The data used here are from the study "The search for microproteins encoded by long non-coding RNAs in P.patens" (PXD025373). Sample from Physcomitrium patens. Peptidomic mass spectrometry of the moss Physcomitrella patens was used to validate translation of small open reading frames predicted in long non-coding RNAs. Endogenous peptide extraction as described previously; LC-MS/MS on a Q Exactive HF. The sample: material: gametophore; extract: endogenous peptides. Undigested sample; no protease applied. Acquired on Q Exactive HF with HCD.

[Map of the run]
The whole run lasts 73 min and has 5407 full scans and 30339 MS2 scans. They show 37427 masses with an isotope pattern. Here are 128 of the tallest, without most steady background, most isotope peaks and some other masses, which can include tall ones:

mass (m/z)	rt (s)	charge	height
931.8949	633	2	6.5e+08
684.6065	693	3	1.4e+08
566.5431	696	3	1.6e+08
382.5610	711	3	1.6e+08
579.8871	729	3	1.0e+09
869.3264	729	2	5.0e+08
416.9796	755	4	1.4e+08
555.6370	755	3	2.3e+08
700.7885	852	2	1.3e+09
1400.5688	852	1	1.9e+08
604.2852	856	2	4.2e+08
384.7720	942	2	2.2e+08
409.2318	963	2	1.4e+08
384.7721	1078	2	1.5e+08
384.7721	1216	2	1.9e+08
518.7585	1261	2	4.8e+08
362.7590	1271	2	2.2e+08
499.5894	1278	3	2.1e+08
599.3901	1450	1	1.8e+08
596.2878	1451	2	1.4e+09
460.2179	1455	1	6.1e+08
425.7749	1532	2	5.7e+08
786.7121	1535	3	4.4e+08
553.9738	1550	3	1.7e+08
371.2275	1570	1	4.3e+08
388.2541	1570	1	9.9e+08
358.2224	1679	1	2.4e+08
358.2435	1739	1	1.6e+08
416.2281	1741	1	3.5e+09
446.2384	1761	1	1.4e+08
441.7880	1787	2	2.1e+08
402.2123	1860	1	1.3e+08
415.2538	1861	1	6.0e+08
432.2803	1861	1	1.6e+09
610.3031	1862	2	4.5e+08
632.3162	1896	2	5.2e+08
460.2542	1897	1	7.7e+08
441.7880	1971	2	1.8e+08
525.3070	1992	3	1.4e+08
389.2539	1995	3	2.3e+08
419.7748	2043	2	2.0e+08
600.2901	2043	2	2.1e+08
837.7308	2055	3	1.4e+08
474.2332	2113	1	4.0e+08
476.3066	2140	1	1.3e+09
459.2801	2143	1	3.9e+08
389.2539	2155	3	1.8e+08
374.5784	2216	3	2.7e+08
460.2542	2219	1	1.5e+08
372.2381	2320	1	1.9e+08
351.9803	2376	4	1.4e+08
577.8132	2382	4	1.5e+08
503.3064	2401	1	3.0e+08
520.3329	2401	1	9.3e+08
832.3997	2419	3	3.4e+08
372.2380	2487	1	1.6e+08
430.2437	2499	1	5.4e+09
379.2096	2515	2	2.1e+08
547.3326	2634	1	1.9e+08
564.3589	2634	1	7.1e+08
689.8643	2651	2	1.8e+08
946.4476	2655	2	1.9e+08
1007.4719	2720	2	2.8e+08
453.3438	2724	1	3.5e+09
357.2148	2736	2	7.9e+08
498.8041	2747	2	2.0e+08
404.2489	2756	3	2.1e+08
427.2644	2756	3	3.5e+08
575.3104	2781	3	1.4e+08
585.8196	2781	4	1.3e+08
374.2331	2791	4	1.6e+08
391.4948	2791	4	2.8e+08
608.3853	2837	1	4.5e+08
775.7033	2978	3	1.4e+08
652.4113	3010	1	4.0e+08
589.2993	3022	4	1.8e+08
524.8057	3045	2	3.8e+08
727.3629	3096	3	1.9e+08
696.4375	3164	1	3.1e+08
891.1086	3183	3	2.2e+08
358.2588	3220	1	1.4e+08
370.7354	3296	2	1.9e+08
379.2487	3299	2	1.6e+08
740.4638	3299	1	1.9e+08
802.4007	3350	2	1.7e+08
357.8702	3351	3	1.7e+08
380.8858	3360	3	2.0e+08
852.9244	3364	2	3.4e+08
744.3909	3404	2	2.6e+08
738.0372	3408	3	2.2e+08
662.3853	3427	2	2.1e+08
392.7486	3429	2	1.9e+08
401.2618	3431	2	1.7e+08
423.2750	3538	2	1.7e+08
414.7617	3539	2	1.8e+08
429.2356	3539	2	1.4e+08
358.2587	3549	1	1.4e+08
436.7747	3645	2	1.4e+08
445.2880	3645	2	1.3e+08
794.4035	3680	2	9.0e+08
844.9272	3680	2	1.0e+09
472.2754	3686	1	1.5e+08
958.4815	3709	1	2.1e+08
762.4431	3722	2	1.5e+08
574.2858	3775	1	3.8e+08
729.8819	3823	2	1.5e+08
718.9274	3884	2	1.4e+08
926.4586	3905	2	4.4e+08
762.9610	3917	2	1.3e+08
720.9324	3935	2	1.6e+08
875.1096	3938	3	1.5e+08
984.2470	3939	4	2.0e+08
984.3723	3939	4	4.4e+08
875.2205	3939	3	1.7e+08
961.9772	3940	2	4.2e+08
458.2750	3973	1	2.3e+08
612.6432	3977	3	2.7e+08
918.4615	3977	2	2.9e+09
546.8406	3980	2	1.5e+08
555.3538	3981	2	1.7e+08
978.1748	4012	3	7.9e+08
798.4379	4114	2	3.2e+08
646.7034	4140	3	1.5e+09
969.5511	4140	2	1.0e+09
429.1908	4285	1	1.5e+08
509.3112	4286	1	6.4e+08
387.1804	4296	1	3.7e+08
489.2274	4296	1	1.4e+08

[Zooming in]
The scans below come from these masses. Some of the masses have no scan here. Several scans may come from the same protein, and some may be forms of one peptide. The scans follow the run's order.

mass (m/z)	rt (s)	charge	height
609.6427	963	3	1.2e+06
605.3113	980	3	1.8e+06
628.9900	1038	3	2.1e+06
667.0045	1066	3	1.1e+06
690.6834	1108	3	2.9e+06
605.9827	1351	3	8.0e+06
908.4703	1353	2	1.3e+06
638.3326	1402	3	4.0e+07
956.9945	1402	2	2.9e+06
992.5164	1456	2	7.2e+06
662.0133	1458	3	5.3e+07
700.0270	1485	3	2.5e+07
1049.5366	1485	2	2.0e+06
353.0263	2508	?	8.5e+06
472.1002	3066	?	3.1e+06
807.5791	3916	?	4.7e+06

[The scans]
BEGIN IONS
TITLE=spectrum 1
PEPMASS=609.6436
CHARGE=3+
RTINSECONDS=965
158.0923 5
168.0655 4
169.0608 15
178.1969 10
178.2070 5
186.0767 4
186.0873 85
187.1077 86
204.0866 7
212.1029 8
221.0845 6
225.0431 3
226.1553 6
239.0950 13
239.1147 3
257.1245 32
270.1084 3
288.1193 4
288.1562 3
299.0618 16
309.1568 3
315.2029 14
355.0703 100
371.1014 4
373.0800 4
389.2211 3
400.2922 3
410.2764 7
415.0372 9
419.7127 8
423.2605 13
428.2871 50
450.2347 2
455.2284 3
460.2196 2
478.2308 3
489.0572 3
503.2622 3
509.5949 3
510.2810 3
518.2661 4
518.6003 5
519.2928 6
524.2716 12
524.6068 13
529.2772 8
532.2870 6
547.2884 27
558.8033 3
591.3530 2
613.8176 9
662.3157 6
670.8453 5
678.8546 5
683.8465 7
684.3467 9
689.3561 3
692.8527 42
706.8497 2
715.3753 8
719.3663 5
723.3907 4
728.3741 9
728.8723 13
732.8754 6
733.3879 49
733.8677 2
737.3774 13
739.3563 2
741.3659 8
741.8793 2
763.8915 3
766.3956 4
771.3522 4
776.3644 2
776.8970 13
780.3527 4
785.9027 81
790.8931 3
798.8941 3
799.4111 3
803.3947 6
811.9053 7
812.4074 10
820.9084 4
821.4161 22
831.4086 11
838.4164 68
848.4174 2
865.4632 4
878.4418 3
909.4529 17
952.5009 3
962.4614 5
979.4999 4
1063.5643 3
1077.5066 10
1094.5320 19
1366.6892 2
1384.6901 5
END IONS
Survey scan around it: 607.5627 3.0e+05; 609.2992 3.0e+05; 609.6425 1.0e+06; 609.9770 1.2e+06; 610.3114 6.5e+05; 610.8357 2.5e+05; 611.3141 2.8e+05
Labelled peaks: 158.09 (a_2); 169.06 (b_2-NH3); 186.09 (b_2); 187.11 (y_2); 226.16 (int. PK); 239.11 (b_3-H2O); 257.12 (b_3); 288.16 (y_3); 389.22 (int. PKY); 450.23 (int. KYGT); 455.23 (int. NDPK); 510.28 (int. PGQRA); 524.27 (y_15³⁺); 524.61 (y_15³⁺ M+1); 547.29 (int. PKYGT); 715.38 (y_7-H2O); 728.37 (y_14-H2O²⁺); 728.87 (y_14-H2O²⁺ M+1); 732.88 (b_14-H2O²⁺); 733.39 (y_7); 737.38 (y_14²⁺); 741.88 (b_14²⁺); 766.40 (b_8); 776.90 (y_15-H2O²⁺); 785.90 (y_15²⁺); 811.91 (b_16-H2O²⁺); 812.41 (b_16-H2O²⁺ M+1); 820.91 (b_16²⁺); 821.42 (y_16²⁺); 848.42 (y_8); 865.46 (b_9); 878.44 (y_17²⁺); 962.46 (y_9); 979.50 (b_10); 1077.51 (b_11-NH3); 1094.53 (b_11)
Candidates, best first: {"ANAPGQRAVNDPKYGTPA": 0.99}
From: Uncharacterized protein (LOC112281375, A9SPV7)

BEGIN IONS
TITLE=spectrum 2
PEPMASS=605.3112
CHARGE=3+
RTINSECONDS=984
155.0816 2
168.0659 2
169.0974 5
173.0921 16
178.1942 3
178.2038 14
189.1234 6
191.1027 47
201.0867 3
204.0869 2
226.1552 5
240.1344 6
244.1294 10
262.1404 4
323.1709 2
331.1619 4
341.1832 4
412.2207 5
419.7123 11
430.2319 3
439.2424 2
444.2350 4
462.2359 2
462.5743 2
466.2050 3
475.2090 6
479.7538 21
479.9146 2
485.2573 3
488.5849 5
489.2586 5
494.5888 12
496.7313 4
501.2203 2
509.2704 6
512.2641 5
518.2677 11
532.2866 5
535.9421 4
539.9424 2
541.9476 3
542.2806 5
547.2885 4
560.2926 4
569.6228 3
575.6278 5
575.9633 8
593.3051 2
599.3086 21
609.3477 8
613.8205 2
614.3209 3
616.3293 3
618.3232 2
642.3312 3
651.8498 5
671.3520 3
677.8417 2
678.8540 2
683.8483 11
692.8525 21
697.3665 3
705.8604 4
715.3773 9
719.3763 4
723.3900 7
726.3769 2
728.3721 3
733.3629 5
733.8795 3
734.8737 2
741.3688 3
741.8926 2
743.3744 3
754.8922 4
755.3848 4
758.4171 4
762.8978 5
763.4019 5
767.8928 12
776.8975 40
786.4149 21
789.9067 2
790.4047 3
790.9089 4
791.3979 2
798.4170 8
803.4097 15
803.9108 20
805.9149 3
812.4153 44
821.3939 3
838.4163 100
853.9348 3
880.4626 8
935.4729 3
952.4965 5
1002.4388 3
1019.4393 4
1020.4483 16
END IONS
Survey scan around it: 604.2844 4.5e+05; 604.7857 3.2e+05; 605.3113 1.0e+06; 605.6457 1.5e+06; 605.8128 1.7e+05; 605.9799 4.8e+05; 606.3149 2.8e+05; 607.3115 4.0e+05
Labelled peaks: 155.08 (b_2); 169.10 (int. PA); 173.09 (y_2-H2O); 191.10 (y_2); 226.16 (int. PK); 240.13 (int. PAA); 244.13 (y_3-H2O); 262.14 (y_3); 341.18 (int. DPK); 412.22 (y_5-H2O); 419.71 (b_8²⁺); 430.23 (y_5); 439.24 (b_4); 479.75 (y_10-H2O²⁺); 532.29 (b_10²⁺); 547.29 (int. PKYGT); 599.31 (precursor-H2O³⁺); 609.35 (b_6); 613.82 (b_11²⁺); 614.32 (b_11²⁺ M+1); 642.33 (b_12²⁺); 683.85 (b_13-H2O²⁺); 692.85 (b_13²⁺); 723.39 (b_7); 767.89 (b_15-H2O²⁺); 776.90 (b_15²⁺); 803.41 (b_16-H2O²⁺); 803.91 (b_16-NH3²⁺); 812.42 (b_16²⁺); 821.39 (b_8-NH3); 838.42 (b_8); 853.93 (b_17-H2O²⁺); 935.47 (b_9)
Candidates, best first: {"PGQRAVNDPKYGTPAATA": 0.99}
From: Uncharacterized protein (LOC112281375, A9SPV7)

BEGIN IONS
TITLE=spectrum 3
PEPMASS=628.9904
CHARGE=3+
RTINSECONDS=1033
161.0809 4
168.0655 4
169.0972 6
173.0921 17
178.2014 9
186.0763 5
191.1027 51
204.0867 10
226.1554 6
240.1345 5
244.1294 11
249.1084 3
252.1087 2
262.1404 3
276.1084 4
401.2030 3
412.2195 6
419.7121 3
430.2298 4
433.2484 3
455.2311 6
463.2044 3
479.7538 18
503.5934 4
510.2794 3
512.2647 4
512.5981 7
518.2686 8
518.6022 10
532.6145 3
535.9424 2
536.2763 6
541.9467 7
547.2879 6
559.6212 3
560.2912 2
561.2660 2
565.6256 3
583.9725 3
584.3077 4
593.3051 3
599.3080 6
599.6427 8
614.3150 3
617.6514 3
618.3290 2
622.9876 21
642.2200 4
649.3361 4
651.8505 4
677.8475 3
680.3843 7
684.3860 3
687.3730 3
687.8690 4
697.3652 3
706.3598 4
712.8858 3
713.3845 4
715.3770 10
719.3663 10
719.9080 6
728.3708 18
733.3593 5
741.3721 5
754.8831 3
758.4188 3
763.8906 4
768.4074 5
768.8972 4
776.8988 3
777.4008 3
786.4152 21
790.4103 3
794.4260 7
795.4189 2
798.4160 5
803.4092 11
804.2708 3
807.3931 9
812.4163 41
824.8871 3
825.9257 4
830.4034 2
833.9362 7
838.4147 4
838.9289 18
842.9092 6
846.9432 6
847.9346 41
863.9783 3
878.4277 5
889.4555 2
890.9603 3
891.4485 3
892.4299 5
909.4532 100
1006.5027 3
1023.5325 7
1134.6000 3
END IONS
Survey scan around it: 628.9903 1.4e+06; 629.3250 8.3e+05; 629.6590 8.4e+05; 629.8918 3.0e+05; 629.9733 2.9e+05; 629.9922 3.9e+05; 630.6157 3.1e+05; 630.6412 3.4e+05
Compared with scan 2, this peptide measures about 71.04 Da heavier. Shared peaks include scan 2's y_2, y_3 and y_5. Shifted by that mass, divided by the ion's charge: that scan's b_4 to 510.28 (b_5 here), b_6 to 680.38 (b_7 here), b_7 to 794.43 (b_8 here), b_8 to 909.45 (b_9 here), b_8²⁺ to 455.23 (b_9²⁺ here).
Labelled peaks: 169.10 (b_2); 173.09 (y_2-H2O); 191.10 (y_2); 226.16 (int. PK); 240.13 (int. PAA); 244.13 (y_3-H2O); 262.14 (y_3); 412.22 (y_5-H2O); 430.23 (y_5); 455.23 (b_9²⁺); 479.75 (y_10-H2O²⁺); 510.28 (b_5); 547.29 (int. PKYGT); 622.99 (precursor-H2O³⁺); 649.34 (b_12²⁺); 677.85 (b_13²⁺); 680.38 (b_7); 719.37 (b_14-H2O²⁺); 728.37 (b_14²⁺); 776.90 (b_15²⁺); 777.40 (b_8-NH3); 794.43 (b_8); 803.41 (b_16-H2O²⁺); 812.42 (b_16²⁺); 838.93 (b_17-H2O²⁺); 847.93 (b_17²⁺); 889.46 (b_18-H2O²⁺); 891.45 (b_9-H2O); 892.43 (b_9-NH3); 909.45 (b_9); 1006.50 (b_10); 1134.60 (b_11)
Candidates, best first: {"APGQRAVNDPKYGTPAATA": 0.99}
From: Uncharacterized protein (LOC112281375, A9SPV7)

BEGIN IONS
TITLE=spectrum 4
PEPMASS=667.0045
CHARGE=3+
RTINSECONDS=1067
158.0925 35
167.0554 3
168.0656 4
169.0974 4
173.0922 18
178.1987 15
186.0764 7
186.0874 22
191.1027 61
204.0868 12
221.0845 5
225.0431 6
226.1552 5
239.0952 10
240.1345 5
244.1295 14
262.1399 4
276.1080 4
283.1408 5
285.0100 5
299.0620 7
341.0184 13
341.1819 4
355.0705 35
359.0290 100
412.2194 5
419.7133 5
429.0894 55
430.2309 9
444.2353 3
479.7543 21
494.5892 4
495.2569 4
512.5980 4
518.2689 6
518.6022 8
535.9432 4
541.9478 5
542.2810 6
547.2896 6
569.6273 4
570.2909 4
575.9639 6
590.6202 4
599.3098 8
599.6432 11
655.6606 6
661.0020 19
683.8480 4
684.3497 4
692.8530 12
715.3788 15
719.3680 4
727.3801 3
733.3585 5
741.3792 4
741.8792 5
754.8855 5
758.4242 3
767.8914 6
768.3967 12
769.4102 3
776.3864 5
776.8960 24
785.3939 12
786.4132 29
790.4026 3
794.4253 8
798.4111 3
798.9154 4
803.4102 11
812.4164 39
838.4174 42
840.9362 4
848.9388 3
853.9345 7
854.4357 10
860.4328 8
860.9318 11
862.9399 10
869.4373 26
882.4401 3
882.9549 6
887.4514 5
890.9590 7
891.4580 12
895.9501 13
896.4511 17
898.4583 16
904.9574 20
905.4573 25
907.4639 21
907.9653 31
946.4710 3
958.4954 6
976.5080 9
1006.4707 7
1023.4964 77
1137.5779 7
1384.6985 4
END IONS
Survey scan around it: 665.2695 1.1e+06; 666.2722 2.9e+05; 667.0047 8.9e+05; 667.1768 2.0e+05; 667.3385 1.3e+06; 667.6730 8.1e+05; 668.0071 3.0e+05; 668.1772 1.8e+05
Relative to scan 3, this peptide measures about 114.04 Da heavier. Recurring here: that scan's y_2, y_3 and y_5. Moved by the same mass, divided by the ion's charge: that scan's b_2 to 283.14 (b_3 here), b_7 to 794.43 (b_8 here), b_9 to 1023.50 (b_10 here), b_14²⁺ to 785.39 (b_15²⁺ here), b_16²⁺ to 869.44 (b_17²⁺ here).
Labelled peaks: 158.09 (a_2); 173.09 (y_2-H2O); 186.09 (b_2); 191.10 (y_2); 240.13 (int. PAA); 244.13 (y_3-H2O); 262.14 (y_3); 283.14 (b_3); 341.18 (int. DPK); 412.22 (y_5-H2O); 430.23 (y_5); 479.75 (y_10-H2O²⁺); 547.29 (int. PKYGT); 570.29 (y_7-H2O); 661.00 (precursor-H2O³⁺); 733.36 (y_8-H2O); 776.39 (b_15-H2O²⁺); 785.39 (b_15²⁺); 794.43 (b_8); 860.43 (b_17-H2O²⁺); 860.93 (b_17-NH3²⁺); 869.44 (b_17²⁺); 895.95 (b_18-H2O²⁺); 896.45 (b_18-NH3²⁺); 898.46 (y_18-H2O²⁺); 904.96 (b_18²⁺); 905.46 (b_18²⁺ M+1); 907.46 (y_18²⁺); 907.97 (y_18²⁺ M+1); 946.47 (b_19-H2O²⁺); 958.50 (y_10-H2O); 976.51 (y_10); 1006.47 (b_10-NH3); 1023.50 (b_10)
Candidates, best first: {"NAPGQRAVNDPKYGTPAATA": 0.90}
From: Uncharacterized protein (LOC112281375, A9SPV7)

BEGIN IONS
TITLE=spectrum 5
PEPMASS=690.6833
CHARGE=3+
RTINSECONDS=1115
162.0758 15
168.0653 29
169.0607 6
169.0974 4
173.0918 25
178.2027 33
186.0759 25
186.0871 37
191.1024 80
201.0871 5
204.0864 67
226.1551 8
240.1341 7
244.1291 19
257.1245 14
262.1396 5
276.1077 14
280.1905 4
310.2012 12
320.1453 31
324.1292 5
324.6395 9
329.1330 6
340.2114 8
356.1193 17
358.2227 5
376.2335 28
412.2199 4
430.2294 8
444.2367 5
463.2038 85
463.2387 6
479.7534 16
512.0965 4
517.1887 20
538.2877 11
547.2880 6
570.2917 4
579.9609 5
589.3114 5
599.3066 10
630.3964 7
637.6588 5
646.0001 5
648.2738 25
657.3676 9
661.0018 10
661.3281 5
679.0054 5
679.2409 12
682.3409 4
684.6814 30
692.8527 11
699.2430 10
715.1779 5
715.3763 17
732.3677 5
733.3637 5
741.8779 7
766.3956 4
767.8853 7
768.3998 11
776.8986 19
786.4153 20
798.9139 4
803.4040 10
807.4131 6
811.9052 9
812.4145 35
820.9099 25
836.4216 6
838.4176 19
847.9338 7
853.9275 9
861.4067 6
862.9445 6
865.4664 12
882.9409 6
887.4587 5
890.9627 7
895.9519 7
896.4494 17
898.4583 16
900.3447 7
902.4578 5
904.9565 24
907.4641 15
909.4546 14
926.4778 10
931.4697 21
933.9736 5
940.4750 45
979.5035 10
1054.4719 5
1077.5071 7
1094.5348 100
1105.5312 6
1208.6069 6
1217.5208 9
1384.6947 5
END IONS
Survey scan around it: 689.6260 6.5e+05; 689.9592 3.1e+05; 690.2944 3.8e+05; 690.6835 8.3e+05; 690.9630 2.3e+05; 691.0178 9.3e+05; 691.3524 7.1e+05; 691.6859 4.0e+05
Relative to scan 4, the neutral mass is about 71.04 Da heavier. Recurring here: scan 4's y_2, y_3, y_5 and y_18²⁺. Shifted by that mass, divided by the ion's charge: scan 4's b_2 to 257.12 (b_3 here), b_8 to 865.47 (b_9 here), b_10 to 1094.53 (b_11 here), b_15²⁺ to 820.91 (b_16²⁺ here), b_17²⁺ to 904.96 (b_18²⁺ here).
Labelled peaks: 169.06 (b_2-NH3); 173.09 (y_2-H2O); 186.09 (b_2); 191.10 (y_2); 240.13 (int. PAA); 244.13 (y_3-H2O); 257.12 (b_3); 262.14 (y_3); 412.22 (y_5-H2O); 430.23 (y_5); 479.75 (y_10-H2O²⁺); 547.29 (int. PKYGT); 570.29 (y_7-H2O); 684.68 (precursor-H2O³⁺); 741.88 (b_14²⁺); 766.40 (b_8); 811.91 (b_16-H2O²⁺); 820.91 (b_16²⁺); 865.47 (b_9); 895.95 (b_18-H2O²⁺); 896.45 (b_18-NH3²⁺); 898.46 (y_18-H2O²⁺); 904.96 (b_18²⁺); 907.46 (y_18²⁺); 931.47 (b_19-H2O²⁺); 933.97 (y_19-H2O²⁺); 940.48 (b_19²⁺); 979.50 (b_10); 1077.51 (b_11-NH3); 1094.53 (b_11)
Candidates, best first: {"ANAPGQRAVNDPKYGTPAATA": 0.99}
From: Uncharacterized protein (LOC112281375, A9SPV7)

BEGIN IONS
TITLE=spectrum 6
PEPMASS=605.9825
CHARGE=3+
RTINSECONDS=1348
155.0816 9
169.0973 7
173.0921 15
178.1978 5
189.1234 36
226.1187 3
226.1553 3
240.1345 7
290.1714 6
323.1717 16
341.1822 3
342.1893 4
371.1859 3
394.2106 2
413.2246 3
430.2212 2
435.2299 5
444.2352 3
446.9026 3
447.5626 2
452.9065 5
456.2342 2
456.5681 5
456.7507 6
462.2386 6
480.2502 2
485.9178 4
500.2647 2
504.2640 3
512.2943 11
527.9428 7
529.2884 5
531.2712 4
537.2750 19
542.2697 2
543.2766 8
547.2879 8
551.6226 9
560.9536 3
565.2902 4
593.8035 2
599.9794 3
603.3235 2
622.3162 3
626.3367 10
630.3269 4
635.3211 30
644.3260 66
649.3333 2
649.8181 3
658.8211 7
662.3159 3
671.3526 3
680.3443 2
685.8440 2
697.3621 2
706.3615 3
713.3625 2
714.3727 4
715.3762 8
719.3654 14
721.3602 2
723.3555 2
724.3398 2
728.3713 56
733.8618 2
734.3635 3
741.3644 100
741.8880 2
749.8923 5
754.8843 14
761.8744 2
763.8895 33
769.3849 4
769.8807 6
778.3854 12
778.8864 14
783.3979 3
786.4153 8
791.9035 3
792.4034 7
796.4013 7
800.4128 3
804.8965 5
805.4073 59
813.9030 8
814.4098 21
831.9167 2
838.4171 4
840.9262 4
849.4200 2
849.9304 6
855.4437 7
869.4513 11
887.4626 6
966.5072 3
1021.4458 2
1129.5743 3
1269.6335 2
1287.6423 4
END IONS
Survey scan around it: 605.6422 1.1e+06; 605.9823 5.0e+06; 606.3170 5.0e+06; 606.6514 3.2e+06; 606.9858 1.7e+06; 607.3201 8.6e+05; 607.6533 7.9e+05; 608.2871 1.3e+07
Labelled peaks: 155.08 (int. AT-H2O); 169.10 (int. PA); 173.09 (int. AT); 189.12 (y_2); 226.16 (int. PK); 240.13 (int. PAA); 290.17 (y_3); 341.18 (int. DPK); 342.19 (b_3); 371.19 (b_7²⁺); 413.22 (b_4); 512.29 (b_5); 547.29 (int. PKYGT); 565.29 (b_10²⁺); 593.80 (b_11²⁺); 599.98 (precursor-H2O³⁺); 626.34 (b_6); 635.32 (b_12-H2O²⁺); 644.33 (b_12²⁺); 719.37 (b_14-H2O²⁺); 723.36 (b_7-H2O); 724.34 (b_7-NH3); 728.37 (b_14²⁺); 741.36 (b_7); 754.88 (b_15-H2O²⁺); 763.89 (b_15²⁺); 805.41 (b_16-H2O²⁺); 814.41 (b_16²⁺); 838.42 (b_8); 840.93 (b_17-H2O²⁺); 849.93 (b_17²⁺); 966.51 (b_9); 1129.57 (b_10); 1269.63 (b_12-H2O); 1287.64 (b_12)
Candidates, best first: {"GQRAVNDPKYGTPAATAV": 0.99}
From: Uncharacterized protein (LOC112281375, A9SPV7)

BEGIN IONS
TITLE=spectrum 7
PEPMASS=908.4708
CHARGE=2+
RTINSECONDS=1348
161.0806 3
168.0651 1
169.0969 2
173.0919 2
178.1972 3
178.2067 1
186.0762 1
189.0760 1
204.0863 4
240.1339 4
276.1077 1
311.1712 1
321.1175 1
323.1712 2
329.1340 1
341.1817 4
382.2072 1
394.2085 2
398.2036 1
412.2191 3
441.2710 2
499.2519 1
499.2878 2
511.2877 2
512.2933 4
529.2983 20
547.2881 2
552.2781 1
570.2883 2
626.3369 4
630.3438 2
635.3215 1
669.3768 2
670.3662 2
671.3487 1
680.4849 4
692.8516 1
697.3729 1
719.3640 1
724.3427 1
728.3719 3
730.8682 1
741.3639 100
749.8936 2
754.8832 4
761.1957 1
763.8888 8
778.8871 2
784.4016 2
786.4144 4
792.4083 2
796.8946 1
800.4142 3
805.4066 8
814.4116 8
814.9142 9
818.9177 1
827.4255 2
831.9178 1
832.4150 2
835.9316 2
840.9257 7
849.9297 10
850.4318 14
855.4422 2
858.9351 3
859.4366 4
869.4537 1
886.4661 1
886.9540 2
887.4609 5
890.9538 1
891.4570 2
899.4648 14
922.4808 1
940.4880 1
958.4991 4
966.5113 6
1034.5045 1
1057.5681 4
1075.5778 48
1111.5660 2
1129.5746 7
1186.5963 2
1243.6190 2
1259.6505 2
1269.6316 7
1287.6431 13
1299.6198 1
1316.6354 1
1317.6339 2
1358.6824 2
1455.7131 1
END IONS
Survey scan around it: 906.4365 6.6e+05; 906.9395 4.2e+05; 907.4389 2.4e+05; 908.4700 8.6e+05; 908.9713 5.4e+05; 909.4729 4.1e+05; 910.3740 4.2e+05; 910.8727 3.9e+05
Same neutral mass as scan 6, in a different charge state and at about the same time. The peaks in common include scan 6's b_7, b_9, b_10, b_12, b_14²⁺, b_15²⁺, b_16²⁺ and b_17²⁺.
Labelled peaks: 169.10 (int. PA); 173.09 (int. AT); 240.13 (int. PAA); 341.18 (int. DPK); 412.22 (int. PAATA); 511.29 (y_6-H2O); 512.29 (b_5); 529.30 (y_6); 547.29 (int. PKYGT); 626.34 (b_6); 630.34 (y_7); 635.32 (b_12-H2O²⁺); 692.85 (b_13²⁺); 719.36 (b_14-H2O²⁺); 724.34 (b_7-NH3); 728.37 (b_14²⁺); 741.36 (b_7); 754.88 (b_15-H2O²⁺); 763.89 (b_15²⁺); 805.41 (b_16-H2O²⁺); 814.41 (b_16²⁺); 814.91 (b_16²⁺ M+1); 832.42 (y_9-H2O); 840.93 (b_17-H2O²⁺); 849.93 (b_17²⁺); 850.43 (y_9); 899.46 (precursor-H2O²⁺); 966.51 (b_9); 1057.57 (y_11-H2O); 1075.58 (y_11); 1111.57 (b_10-H2O); 1129.57 (b_10); 1186.60 (b_11); 1259.65 (a_12); 1269.63 (b_12-H2O); 1287.64 (b_12)
Candidates, best first: {"GQRAVNDPKYGTPAATAV": 0.99}
From: Uncharacterized protein (LOC112281375, A9SPV7)

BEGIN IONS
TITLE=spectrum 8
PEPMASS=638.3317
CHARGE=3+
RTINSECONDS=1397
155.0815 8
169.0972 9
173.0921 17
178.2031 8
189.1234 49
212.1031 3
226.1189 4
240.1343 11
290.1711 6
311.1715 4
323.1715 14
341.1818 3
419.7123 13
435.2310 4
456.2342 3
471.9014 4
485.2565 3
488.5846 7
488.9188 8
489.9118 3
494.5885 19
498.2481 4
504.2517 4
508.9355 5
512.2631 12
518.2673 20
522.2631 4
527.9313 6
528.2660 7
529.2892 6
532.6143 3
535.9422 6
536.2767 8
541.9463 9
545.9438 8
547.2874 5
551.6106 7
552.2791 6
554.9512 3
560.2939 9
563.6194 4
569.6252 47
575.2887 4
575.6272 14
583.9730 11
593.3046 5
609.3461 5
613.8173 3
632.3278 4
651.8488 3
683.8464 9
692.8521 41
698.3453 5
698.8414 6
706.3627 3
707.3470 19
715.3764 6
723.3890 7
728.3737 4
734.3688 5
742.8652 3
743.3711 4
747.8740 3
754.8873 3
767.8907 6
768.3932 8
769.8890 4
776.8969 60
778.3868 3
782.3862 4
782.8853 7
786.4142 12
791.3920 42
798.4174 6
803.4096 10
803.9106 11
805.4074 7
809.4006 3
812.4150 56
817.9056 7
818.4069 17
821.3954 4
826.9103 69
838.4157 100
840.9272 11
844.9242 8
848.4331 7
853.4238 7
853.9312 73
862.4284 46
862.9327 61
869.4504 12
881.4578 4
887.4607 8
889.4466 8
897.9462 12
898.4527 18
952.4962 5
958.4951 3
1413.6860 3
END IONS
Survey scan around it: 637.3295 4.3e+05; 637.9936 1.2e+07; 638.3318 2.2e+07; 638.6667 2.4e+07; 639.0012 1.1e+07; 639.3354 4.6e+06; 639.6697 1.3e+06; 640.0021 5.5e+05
Against scan 7, this peptide measures about 97.05 Da heavier. Shifted by that mass, divided by the ion's charge: scan 7's b_5 to 609.35 (b_6 here), b_6 to 723.39 (b_7 here), b_7 to 838.42 (b_8 here), b_14²⁺ to 776.90 (b_15²⁺ here), b_15²⁺ to 812.42 (b_16²⁺ here).
Labelled peaks: 155.08 (b_2); 169.10 (int. PA); 173.09 (int. AT); 189.12 (y_2); 240.13 (int. PAA); 290.17 (y_3); 341.18 (int. DPK); 419.71 (b_8²⁺); 547.29 (int. PKYGT); 609.35 (b_6); 613.82 (b_11²⁺); 632.33 (precursor-H2O³⁺); 683.85 (b_13-H2O²⁺); 692.85 (b_13²⁺); 706.36 (b_7-NH3); 723.39 (b_7); 767.89 (b_15-H2O²⁺); 768.39 (b_15-H2O²⁺ M+1); 776.90 (b_15²⁺); 803.41 (b_16-H2O²⁺); 803.91 (b_16-H2O²⁺ M+1); 812.42 (b_16²⁺); 821.40 (b_8-NH3); 838.42 (b_8); 853.93 (b_17-H2O²⁺); 862.93 (b_17²⁺); 889.45 (b_18-H2O²⁺); 898.45 (b_18²⁺)
Candidates, best first: {"PGQRAVNDPKYGTPAATAV": 0.99}
From: Uncharacterized protein (LOC112281375, A9SPV7)

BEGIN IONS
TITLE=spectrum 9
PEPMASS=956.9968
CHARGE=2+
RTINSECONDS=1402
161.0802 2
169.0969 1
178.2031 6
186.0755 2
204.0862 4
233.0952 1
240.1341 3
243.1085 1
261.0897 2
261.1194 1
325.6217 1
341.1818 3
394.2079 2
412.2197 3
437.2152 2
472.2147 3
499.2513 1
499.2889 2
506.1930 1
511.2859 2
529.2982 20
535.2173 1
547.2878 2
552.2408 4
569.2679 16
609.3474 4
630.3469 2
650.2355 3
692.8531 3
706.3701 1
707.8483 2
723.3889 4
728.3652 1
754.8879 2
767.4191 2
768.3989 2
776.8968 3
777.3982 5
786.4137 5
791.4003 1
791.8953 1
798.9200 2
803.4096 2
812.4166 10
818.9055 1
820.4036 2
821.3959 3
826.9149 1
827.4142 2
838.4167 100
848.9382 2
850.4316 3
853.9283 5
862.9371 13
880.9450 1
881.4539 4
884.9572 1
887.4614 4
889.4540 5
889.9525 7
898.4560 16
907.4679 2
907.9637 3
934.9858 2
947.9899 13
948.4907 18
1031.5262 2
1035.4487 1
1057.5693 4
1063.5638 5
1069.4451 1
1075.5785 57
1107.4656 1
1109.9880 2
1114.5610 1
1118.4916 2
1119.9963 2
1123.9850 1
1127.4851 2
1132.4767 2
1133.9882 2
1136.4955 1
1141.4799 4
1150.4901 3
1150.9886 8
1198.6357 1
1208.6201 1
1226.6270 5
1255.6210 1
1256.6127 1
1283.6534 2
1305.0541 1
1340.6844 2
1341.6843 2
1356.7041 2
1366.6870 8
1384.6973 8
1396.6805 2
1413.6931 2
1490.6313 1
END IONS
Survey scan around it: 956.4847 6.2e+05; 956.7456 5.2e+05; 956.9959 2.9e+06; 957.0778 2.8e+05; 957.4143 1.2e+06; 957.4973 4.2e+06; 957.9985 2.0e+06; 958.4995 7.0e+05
Same neutral mass as scan 8, in a different charge state and at about the same time. Shared peaks include scan 8's b_6, b_7, b_8, b_13²⁺, b_15²⁺, b_16²⁺, b_17²⁺ and b_18²⁺.
Labelled peaks: 169.10 (int. PA); 240.13 (int. PAA); 341.18 (int. DPK); 412.22 (int. PAATA); 511.29 (y_6-H2O); 529.30 (y_6); 547.29 (int. PKYGT); 609.35 (b_6); 630.35 (y_7); 692.85 (b_13²⁺); 706.37 (b_7-NH3); 723.39 (b_7); 776.90 (b_15²⁺); 777.40 (b_15²⁺ M+1); 803.41 (b_16-H2O²⁺); 812.42 (b_16²⁺); 820.40 (b_8-H2O); 821.40 (b_8-NH3); 838.42 (b_8); 850.43 (y_9); 853.93 (b_17-H2O²⁺); 862.94 (b_17²⁺); 889.45 (b_18-H2O²⁺); 889.95 (b_18-NH3²⁺); 898.46 (b_18²⁺); 947.99 (precursor-H2O²⁺); 948.49 (precursor-NH3²⁺); 1057.57 (y_11-H2O); 1063.56 (b_10); 1075.58 (y_11); 1198.64 (a_11); 1208.62 (b_11-H2O); 1226.63 (b_11); 1283.65 (b_12); 1356.70 (a_13); 1366.69 (b_13-H2O); 1384.70 (b_13)
Candidates, best first: {"PGQRAVNDPKYGTPAATAV": 0.99}
From: Uncharacterized protein (LOC112281375, A9SPV7)

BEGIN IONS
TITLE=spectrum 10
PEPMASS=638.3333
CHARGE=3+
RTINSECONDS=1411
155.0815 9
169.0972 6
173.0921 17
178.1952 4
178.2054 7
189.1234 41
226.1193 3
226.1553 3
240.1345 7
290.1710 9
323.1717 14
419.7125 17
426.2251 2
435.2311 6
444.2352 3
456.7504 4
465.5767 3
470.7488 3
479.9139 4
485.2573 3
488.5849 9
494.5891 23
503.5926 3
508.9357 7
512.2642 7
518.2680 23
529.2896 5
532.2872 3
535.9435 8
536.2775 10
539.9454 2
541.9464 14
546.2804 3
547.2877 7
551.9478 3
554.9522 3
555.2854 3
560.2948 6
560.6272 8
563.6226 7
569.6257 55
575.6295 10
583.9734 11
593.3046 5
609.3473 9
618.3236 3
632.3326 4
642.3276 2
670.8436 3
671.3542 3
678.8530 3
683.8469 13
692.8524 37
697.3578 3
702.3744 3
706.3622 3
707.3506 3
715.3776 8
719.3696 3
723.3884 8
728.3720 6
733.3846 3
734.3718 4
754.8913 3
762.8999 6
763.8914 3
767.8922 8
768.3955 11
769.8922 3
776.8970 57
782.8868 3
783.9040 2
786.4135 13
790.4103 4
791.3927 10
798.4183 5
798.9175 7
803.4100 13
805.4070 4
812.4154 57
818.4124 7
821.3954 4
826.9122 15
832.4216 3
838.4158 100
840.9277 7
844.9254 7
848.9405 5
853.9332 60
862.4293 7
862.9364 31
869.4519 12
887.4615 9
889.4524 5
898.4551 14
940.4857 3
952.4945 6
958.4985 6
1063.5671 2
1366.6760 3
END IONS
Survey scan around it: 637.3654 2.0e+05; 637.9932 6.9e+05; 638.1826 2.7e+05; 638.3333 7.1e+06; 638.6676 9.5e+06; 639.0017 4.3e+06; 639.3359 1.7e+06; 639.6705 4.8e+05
The same neutral mass as scan 9, in a different charge state and at about the same time. Recurring here: that scan's b_7, b_8, b_10, b_13²⁺, b_15²⁺, b_16²⁺, b_17²⁺ and b_18²⁺.
Labelled peaks: 155.08 (b_2); 169.10 (int. PA); 173.09 (int. AT); 189.12 (y_2); 226.16 (int. PK); 240.13 (int. PAA); 290.17 (y_3); 419.71 (b_8²⁺); 532.29 (b_10²⁺); 547.29 (int. PKYGT); 609.35 (b_6); 632.33 (precursor-H2O³⁺); 642.33 (b_12²⁺); 683.85 (b_13-H2O²⁺); 692.85 (b_13²⁺); 706.36 (b_7-NH3); 723.39 (b_7); 767.89 (b_15-H2O²⁺); 768.40 (b_15-H2O²⁺ M+1); 776.90 (b_15²⁺); 803.41 (b_16-H2O²⁺); 812.42 (b_16²⁺); 821.40 (b_8-NH3); 832.42 (y_9-H2O); 838.42 (b_8); 853.93 (b_17-H2O²⁺); 862.94 (b_17²⁺); 889.45 (b_18-H2O²⁺); 898.46 (b_18²⁺); 1063.57 (b_10); 1366.68 (b_13-H2O)
Candidates, best first: {"PGQRAVNDPKYGTPAATAV": 0.99}
From: Uncharacterized protein (LOC112281375, A9SPV7)

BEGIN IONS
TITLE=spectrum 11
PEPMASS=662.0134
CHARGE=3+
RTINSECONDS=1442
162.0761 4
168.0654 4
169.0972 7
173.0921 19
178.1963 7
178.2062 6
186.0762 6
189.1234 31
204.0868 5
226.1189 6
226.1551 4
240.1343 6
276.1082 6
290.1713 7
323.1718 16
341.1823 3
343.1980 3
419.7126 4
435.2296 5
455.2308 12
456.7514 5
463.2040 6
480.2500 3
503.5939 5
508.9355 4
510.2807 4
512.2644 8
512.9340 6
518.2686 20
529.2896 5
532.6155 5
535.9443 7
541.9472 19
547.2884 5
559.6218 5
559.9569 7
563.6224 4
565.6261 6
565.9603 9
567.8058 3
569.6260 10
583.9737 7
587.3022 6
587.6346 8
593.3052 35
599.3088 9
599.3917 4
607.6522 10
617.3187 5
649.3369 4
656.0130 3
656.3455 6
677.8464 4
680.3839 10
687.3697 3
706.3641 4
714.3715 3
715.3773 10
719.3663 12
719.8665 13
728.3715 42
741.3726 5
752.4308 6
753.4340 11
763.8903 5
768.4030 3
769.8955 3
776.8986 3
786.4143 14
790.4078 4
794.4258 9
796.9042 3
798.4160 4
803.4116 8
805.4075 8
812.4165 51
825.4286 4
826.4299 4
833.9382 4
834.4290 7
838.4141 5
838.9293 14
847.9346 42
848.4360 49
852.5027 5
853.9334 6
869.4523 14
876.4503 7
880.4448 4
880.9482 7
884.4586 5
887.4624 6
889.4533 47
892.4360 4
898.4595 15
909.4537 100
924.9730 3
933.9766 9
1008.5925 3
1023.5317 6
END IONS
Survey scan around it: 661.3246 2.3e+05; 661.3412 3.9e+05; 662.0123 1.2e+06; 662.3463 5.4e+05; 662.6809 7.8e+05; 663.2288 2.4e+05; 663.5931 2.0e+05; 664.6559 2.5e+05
Relative to scan 9, this peptide measures about 71.04 Da heavier. Shifted by that mass, divided by the ion's charge: that scan's b_6 to 680.38 (b_7 here), b_7 to 794.43 (b_8 here), b_8 to 909.45 (b_9 here), b_13²⁺ to 728.37 (b_14²⁺ here), b_15²⁺ to 812.42 (b_16²⁺ here).
Labelled peaks: 169.10 (b_2); 173.09 (int. AT); 189.12 (y_2); 226.12 (b_3); 226.16 (int. PK); 240.13 (int. PAA); 290.17 (y_3); 341.18 (int. DPK); 343.20 (y_4-H2O); 455.23 (b_9²⁺); 510.28 (b_5); 547.29 (int. PKYGT); 567.81 (b_11²⁺); 649.34 (b_12²⁺); 656.01 (precursor-H2O³⁺); 656.35 (precursor-H2O³⁺ M+1); 677.85 (b_13²⁺); 680.38 (b_7); 687.37 (y_8); 719.37 (b_14-H2O²⁺); 719.87 (b_14-H2O²⁺ M+1); 728.37 (b_14²⁺); 776.90 (b_15²⁺); 794.43 (b_8); 803.41 (b_16-H2O²⁺); 812.42 (b_16²⁺); 838.93 (b_17-H2O²⁺); 847.93 (b_17²⁺); 848.44 (b_17²⁺ M+1); 889.45 (b_18-H2O²⁺); 892.44 (b_9-NH3); 898.46 (b_18²⁺); 909.45 (b_9); 924.97 (b_19-H2O²⁺); 933.98 (b_19²⁺)
Candidates, best first: {"APGQRAVNDPKYGTPAATAV": 0.99}
From: Uncharacterized protein (LOC112281375, A9SPV7)

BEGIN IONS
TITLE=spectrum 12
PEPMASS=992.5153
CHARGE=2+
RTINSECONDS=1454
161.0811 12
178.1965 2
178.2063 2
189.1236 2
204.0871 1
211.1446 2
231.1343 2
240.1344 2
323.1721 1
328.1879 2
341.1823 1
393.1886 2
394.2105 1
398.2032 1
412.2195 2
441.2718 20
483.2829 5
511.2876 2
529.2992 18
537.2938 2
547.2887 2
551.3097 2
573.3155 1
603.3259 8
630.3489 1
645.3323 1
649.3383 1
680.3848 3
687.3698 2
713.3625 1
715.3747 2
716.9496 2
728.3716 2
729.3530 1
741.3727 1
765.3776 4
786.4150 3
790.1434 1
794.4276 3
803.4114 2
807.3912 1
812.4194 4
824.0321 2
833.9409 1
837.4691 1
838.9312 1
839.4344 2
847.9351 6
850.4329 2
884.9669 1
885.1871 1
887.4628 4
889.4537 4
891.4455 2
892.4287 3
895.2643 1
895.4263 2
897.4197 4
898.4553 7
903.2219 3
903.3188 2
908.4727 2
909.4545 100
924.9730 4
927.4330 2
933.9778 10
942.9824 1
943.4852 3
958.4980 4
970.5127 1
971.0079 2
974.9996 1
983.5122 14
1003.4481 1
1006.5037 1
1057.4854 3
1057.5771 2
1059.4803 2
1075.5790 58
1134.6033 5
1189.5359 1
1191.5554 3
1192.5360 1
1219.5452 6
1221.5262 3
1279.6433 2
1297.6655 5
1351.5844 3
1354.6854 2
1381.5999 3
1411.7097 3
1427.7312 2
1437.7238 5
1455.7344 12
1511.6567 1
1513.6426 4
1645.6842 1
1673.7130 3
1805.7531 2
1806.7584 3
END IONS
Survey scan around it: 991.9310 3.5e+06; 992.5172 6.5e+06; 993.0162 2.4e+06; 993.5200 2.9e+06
The same neutral mass as scan 11, at another charge and at about the same time. The peaks in common include scan 11's b_12²⁺, b_14²⁺, b_16²⁺, b_17²⁺, b_18²⁺, b_19²⁺, y_2 and y_8.
Labelled peaks: 189.12 (y_2); 240.13 (int. PAA); 341.18 (int. DPK); 412.22 (int. PAATA); 511.29 (y_6-H2O); 529.30 (y_6); 547.29 (int. PKYGT); 630.35 (y_7); 649.34 (b_12²⁺); 680.38 (b_7); 687.37 (y_8); 728.37 (b_14²⁺); 794.43 (b_8); 803.41 (b_16-H2O²⁺); 812.42 (b_16²⁺); 838.93 (b_17-H2O²⁺); 839.43 (b_17-H2O²⁺ M+1); 847.94 (b_17²⁺); 850.43 (y_9); 889.45 (b_18-H2O²⁺); 891.45 (b_9-H2O); 892.43 (b_9-NH3); 898.46 (b_18²⁺); 908.47 (y_18²⁺); 909.45 (b_9); 924.97 (b_19-H2O²⁺); 933.98 (b_19²⁺); 983.51 (precursor-H2O²⁺); 1006.50 (b_10); 1057.58 (y_11-H2O); 1075.58 (y_11); 1134.60 (b_11); 1297.67 (b_12); 1354.69 (b_13); 1437.72 (b_14-H2O); 1455.73 (b_14)
Candidates, best first: {"APGQRAVNDPKYGTPAATAV": 0.99}
From: Uncharacterized protein (LOC112281375, A9SPV7)

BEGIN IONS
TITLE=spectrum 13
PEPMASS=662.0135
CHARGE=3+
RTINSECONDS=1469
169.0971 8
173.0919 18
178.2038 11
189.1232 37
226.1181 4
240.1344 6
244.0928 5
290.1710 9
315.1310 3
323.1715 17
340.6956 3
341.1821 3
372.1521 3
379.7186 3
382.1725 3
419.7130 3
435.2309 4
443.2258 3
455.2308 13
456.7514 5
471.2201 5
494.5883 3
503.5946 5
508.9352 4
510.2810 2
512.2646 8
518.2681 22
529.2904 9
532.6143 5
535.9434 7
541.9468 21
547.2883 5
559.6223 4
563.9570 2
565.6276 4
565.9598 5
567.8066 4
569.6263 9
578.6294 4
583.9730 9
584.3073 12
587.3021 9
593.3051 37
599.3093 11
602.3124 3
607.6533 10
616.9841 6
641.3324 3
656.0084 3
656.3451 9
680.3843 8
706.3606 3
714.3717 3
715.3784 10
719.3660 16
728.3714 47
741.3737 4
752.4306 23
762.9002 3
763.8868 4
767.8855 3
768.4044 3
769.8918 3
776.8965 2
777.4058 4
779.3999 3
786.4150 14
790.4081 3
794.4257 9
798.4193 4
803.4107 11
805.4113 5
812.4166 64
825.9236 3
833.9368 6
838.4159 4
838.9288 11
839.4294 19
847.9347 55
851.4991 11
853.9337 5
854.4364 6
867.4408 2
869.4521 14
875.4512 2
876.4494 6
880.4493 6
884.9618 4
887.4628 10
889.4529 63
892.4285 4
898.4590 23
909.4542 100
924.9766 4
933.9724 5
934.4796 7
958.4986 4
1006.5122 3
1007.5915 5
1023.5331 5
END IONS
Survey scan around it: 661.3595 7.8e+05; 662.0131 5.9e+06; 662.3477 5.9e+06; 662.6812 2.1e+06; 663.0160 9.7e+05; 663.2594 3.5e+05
Same precursor as scan 11 and at about the same time. The peaks in common include scan 11's b_14²⁺, b_15²⁺, b_16²⁺, b_17²⁺, b_18²⁺, b_19²⁺, y_2 and y_3.
Labelled peaks: 169.10 (b_2); 173.09 (int. AT); 189.12 (y_2); 226.12 (b_3); 240.13 (int. PAA); 290.17 (y_3); 340.70 (b_7²⁺); 341.18 (int. DPK); 455.23 (b_9²⁺); 510.28 (b_5); 547.29 (int. PKYGT); 567.81 (b_11²⁺); 656.01 (precursor-H2O³⁺); 680.38 (b_7); 719.37 (b_14-H2O²⁺); 728.37 (b_14²⁺); 767.89 (b_15-H2O²⁺); 776.90 (b_15²⁺); 777.41 (b_8-NH3); 794.43 (b_8); 803.41 (b_16-H2O²⁺); 812.42 (b_16²⁺); 838.93 (b_17-H2O²⁺); 839.43 (b_17-NH3²⁺); 847.93 (b_17²⁺); 889.45 (b_18-H2O²⁺); 892.43 (b_9-NH3); 898.46 (b_18²⁺); 909.45 (b_9); 924.98 (b_19-H2O²⁺); 933.97 (b_19²⁺); 934.48 (b_19²⁺ M+1); 1006.51 (b_10)
Candidates, best first: {"APGQRAVNDPKYGTPAATAV": 0.99}
From: Uncharacterized protein (LOC112281375, A9SPV7)

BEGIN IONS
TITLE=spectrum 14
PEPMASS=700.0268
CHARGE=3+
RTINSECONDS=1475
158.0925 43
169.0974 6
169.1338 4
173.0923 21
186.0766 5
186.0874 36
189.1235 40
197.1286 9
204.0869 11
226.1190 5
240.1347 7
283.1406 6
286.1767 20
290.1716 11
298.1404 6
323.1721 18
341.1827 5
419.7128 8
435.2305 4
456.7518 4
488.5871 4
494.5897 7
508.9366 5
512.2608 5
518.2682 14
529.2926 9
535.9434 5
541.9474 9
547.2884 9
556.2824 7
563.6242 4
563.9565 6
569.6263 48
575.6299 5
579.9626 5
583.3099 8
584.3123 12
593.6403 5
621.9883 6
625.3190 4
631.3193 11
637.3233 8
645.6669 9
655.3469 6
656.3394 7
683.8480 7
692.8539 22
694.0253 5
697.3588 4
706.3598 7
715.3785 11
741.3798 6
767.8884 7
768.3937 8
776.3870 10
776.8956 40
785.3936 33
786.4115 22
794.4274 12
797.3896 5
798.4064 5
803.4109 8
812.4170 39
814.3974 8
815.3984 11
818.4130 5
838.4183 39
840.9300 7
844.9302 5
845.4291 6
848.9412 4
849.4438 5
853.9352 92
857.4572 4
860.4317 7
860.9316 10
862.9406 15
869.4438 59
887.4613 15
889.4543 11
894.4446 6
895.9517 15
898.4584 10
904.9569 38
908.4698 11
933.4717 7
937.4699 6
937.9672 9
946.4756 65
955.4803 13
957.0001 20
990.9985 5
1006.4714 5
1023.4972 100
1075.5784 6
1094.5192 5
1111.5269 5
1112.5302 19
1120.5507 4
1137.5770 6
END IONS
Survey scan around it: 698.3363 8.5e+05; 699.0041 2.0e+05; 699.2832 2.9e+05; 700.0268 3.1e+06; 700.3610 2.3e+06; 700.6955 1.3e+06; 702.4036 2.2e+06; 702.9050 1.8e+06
Relative to scan 4, the neutral mass is about 99.07 Da heavier. The peaks in common include that scan's b_2, b_3, b_8, b_10, b_15²⁺, b_17²⁺ and b_18²⁺. Moved by the same mass, divided by the ion's charge: that scan's y_2 to 290.17 (y_3 here), y_10 to 1075.58 (y_11 here), y_18²⁺ to 957.00 (y_19²⁺ here).
Labelled peaks: 158.09 (a_2); 169.10 (int. AP); 173.09 (int. AT); 186.09 (b_2); 189.12 (y_2); 226.12 (int. APG); 240.13 (int. PAA); 283.14 (b_3); 290.17 (y_3); 341.18 (int. DPK); 547.29 (int. PKYGT); 694.03 (precursor-H2O³⁺); 697.36 (b_13-H2O²⁺); 706.36 (b_13²⁺); 776.39 (b_15-H2O²⁺); 785.39 (b_15²⁺); 794.43 (b_8); 860.43 (b_17-H2O²⁺); 860.93 (b_17-NH3²⁺); 869.44 (b_17²⁺); 895.95 (b_18-H2O²⁺); 904.96 (b_18²⁺); 908.47 (b_9); 946.48 (b_19-H2O²⁺); 955.48 (b_19²⁺); 957.00 (y_19²⁺); 991.00 (b_20²⁺); 1006.47 (b_10-NH3); 1023.50 (b_10); 1075.58 (y_11); 1120.55 (b_11)
Candidates, best first: {"NAPGQRAVNDPKYGTPAATAV": 0.99}
From: Uncharacterized protein (LOC112281375, A9SPV7)
Further peaks fit a co-eluting peptide: EAKDAEVAPEAPVA (2+, m/z 698.85): 286.18 (y_3); 583.31 (y_6); 814.40 (b_8); 1111.53 (b_11)

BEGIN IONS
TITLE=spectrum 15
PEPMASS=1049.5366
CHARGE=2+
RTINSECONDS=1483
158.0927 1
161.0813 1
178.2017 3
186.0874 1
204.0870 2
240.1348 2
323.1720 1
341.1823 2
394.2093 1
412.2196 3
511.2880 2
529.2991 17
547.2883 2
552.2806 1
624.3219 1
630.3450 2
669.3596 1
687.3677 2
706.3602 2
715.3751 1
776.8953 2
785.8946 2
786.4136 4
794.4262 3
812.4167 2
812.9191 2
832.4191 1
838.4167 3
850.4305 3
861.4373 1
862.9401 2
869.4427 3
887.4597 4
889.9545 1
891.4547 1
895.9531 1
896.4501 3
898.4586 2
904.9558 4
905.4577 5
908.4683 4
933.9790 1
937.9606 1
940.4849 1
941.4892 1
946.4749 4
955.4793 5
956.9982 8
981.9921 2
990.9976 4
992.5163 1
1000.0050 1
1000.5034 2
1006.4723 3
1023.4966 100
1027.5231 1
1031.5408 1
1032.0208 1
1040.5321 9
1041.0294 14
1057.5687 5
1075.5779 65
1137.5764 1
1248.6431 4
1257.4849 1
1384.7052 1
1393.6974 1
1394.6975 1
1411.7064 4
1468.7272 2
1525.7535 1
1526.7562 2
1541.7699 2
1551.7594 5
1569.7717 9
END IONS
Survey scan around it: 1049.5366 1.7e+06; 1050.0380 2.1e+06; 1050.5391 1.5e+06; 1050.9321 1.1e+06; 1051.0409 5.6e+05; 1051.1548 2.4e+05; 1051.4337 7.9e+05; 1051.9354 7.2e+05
The same neutral mass as scan 14, in a different charge state and at about the same time. The peaks in common include scan 14's b_10, b_13²⁺, b_17²⁺, b_18²⁺, b_19²⁺, b_20²⁺, y_11 and y_19²⁺.
Labelled peaks: 158.09 (a_2); 186.09 (b_2); 240.13 (int. PAA); 341.18 (int. DPK); 412.22 (int. PAATA); 511.29 (y_6-H2O); 529.30 (y_6); 547.29 (int. PKYGT); 624.32 (b_6); 630.35 (y_7); 669.36 (y_8-H2O); 687.37 (y_8); 706.36 (b_13²⁺); 794.43 (b_8); 832.42 (y_9-H2O); 850.43 (y_9); 869.44 (b_17²⁺); 895.95 (b_18-H2O²⁺); 896.45 (b_18-NH3²⁺); 904.96 (b_18²⁺); 905.46 (b_18²⁺ M+1); 908.47 (b_9); 946.47 (b_19-H2O²⁺); 955.48 (b_19²⁺); 957.00 (y_19²⁺); 981.99 (b_20-H2O²⁺); 991.00 (b_20²⁺); 992.52 (y_20²⁺); 1006.47 (b_10-NH3); 1023.50 (b_10); 1040.53 (precursor-H2O²⁺); 1041.03 (precursor-NH3²⁺); 1057.57 (y_11-H2O); 1075.58 (y_11); 1248.64 (b_12); 1393.70 (b_13-H2O); 1394.70 (b_13-H2O M+1); 1411.71 (b_13); 1468.73 (b_14); 1551.76 (b_15-H2O); 1569.77 (b_15)
Candidates, best first: {"NAPGQRAVNDPKYGTPAATAV": 0.99}
From: Uncharacterized protein (LOC112281375, A9SPV7)

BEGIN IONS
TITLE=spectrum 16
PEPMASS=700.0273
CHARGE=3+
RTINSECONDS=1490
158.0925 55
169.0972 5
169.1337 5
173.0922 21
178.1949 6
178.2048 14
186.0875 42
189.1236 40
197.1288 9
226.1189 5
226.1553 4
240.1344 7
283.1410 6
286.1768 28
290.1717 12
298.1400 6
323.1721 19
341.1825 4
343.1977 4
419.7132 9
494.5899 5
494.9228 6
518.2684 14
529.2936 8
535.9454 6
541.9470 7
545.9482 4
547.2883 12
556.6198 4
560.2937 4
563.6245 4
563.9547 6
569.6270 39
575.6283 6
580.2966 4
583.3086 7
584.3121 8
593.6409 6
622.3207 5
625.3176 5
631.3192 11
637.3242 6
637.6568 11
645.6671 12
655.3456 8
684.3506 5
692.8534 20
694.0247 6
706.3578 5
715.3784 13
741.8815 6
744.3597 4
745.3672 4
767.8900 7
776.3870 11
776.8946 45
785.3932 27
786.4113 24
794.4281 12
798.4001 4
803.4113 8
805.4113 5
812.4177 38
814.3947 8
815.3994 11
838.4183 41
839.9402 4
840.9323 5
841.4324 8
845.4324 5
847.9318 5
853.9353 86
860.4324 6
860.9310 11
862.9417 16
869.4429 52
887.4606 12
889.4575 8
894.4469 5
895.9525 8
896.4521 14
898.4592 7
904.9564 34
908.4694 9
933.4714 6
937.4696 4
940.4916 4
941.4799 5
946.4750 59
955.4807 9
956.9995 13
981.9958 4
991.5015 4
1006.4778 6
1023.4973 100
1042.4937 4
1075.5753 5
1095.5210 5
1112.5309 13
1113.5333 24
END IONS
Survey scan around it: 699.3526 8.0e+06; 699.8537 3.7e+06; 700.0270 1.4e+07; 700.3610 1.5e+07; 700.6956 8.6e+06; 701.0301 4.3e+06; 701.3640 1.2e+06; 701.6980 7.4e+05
Same neutral mass as scan 15, at another charge and at about the same time. Recurring here: that scan's b_10, b_13²⁺, b_17²⁺, b_18²⁺, b_19²⁺, y_6, y_11 and y_19²⁺.
Labelled peaks: 158.09 (a_2); 169.10 (int. AP); 173.09 (int. AT); 186.09 (b_2); 189.12 (y_2); 226.12 (int. APG); 226.16 (int. PK); 240.13 (int. PAA); 283.14 (b_3); 290.17 (y_3); 341.18 (int. DPK); 343.20 (y_4-H2O); 529.29 (y_6); 547.29 (int. PKYGT); 694.02 (precursor-H2O³⁺); 706.36 (b_13²⁺); 776.39 (b_15-H2O²⁺); 785.39 (b_15²⁺); 794.43 (b_8); 860.43 (b_17-H2O²⁺); 860.93 (b_17-NH3²⁺); 869.44 (b_17²⁺); 895.95 (b_18-H2O²⁺); 896.45 (b_18-H2O²⁺ M+1); 904.96 (b_18²⁺); 908.47 (b_9); 946.48 (b_19-H2O²⁺); 955.48 (b_19²⁺); 957.00 (y_19²⁺); 982.00 (b_20-H2O²⁺); 1006.48 (b_10-NH3); 1023.50 (b_10); 1075.58 (y_11)
Candidates, best first: {"NAPGQRAVNDPKYGTPAATAV": 0.99}
From: Uncharacterized protein (LOC112281375, A9SPV7)

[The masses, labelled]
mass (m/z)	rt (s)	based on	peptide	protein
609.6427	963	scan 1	ANAPGQRAVNDPKYGTPA	Uncharacterized protein (A9SPV7)
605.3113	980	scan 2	PGQRAVNDPKYGTPAATA	Uncharacterized protein (A9SPV7)
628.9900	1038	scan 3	APGQRAVNDPKYGTPAATA	Uncharacterized protein (A9SPV7)
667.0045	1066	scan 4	NAPGQRAVNDPKYGTPAATA	Uncharacterized protein (A9SPV7)
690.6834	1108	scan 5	ANAPGQRAVNDPKYGTPAATA	Uncharacterized protein (A9SPV7)
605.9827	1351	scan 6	GQRAVNDPKYGTPAATAV	Uncharacterized protein (A9SPV7)
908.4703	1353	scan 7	GQRAVNDPKYGTPAATAV	Uncharacterized protein (A9SPV7)
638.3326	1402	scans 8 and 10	PGQRAVNDPKYGTPAATAV	Uncharacterized protein (A9SPV7)
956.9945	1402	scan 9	PGQRAVNDPKYGTPAATAV	Uncharacterized protein (A9SPV7)
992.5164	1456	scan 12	APGQRAVNDPKYGTPAATAV	Uncharacterized protein (A9SPV7)
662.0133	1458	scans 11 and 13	APGQRAVNDPKYGTPAATAV	Uncharacterized protein (A9SPV7)
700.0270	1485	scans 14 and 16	NAPGQRAVNDPKYGTPAATAV	Uncharacterized protein (A9SPV7)
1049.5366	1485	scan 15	NAPGQRAVNDPKYGTPAATAV	Uncharacterized protein (A9SPV7)
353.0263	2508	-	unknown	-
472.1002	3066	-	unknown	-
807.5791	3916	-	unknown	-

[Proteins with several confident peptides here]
- Scans 1, 2, 3, 4, 5, 6, 7, 8, 9, 10, 11, 12, 13, 14, 15 and 16: 9 peptides of Uncharacterized protein (LOC112281375, A9SPV7). These scans cover residues 153-174 of its 174 residues.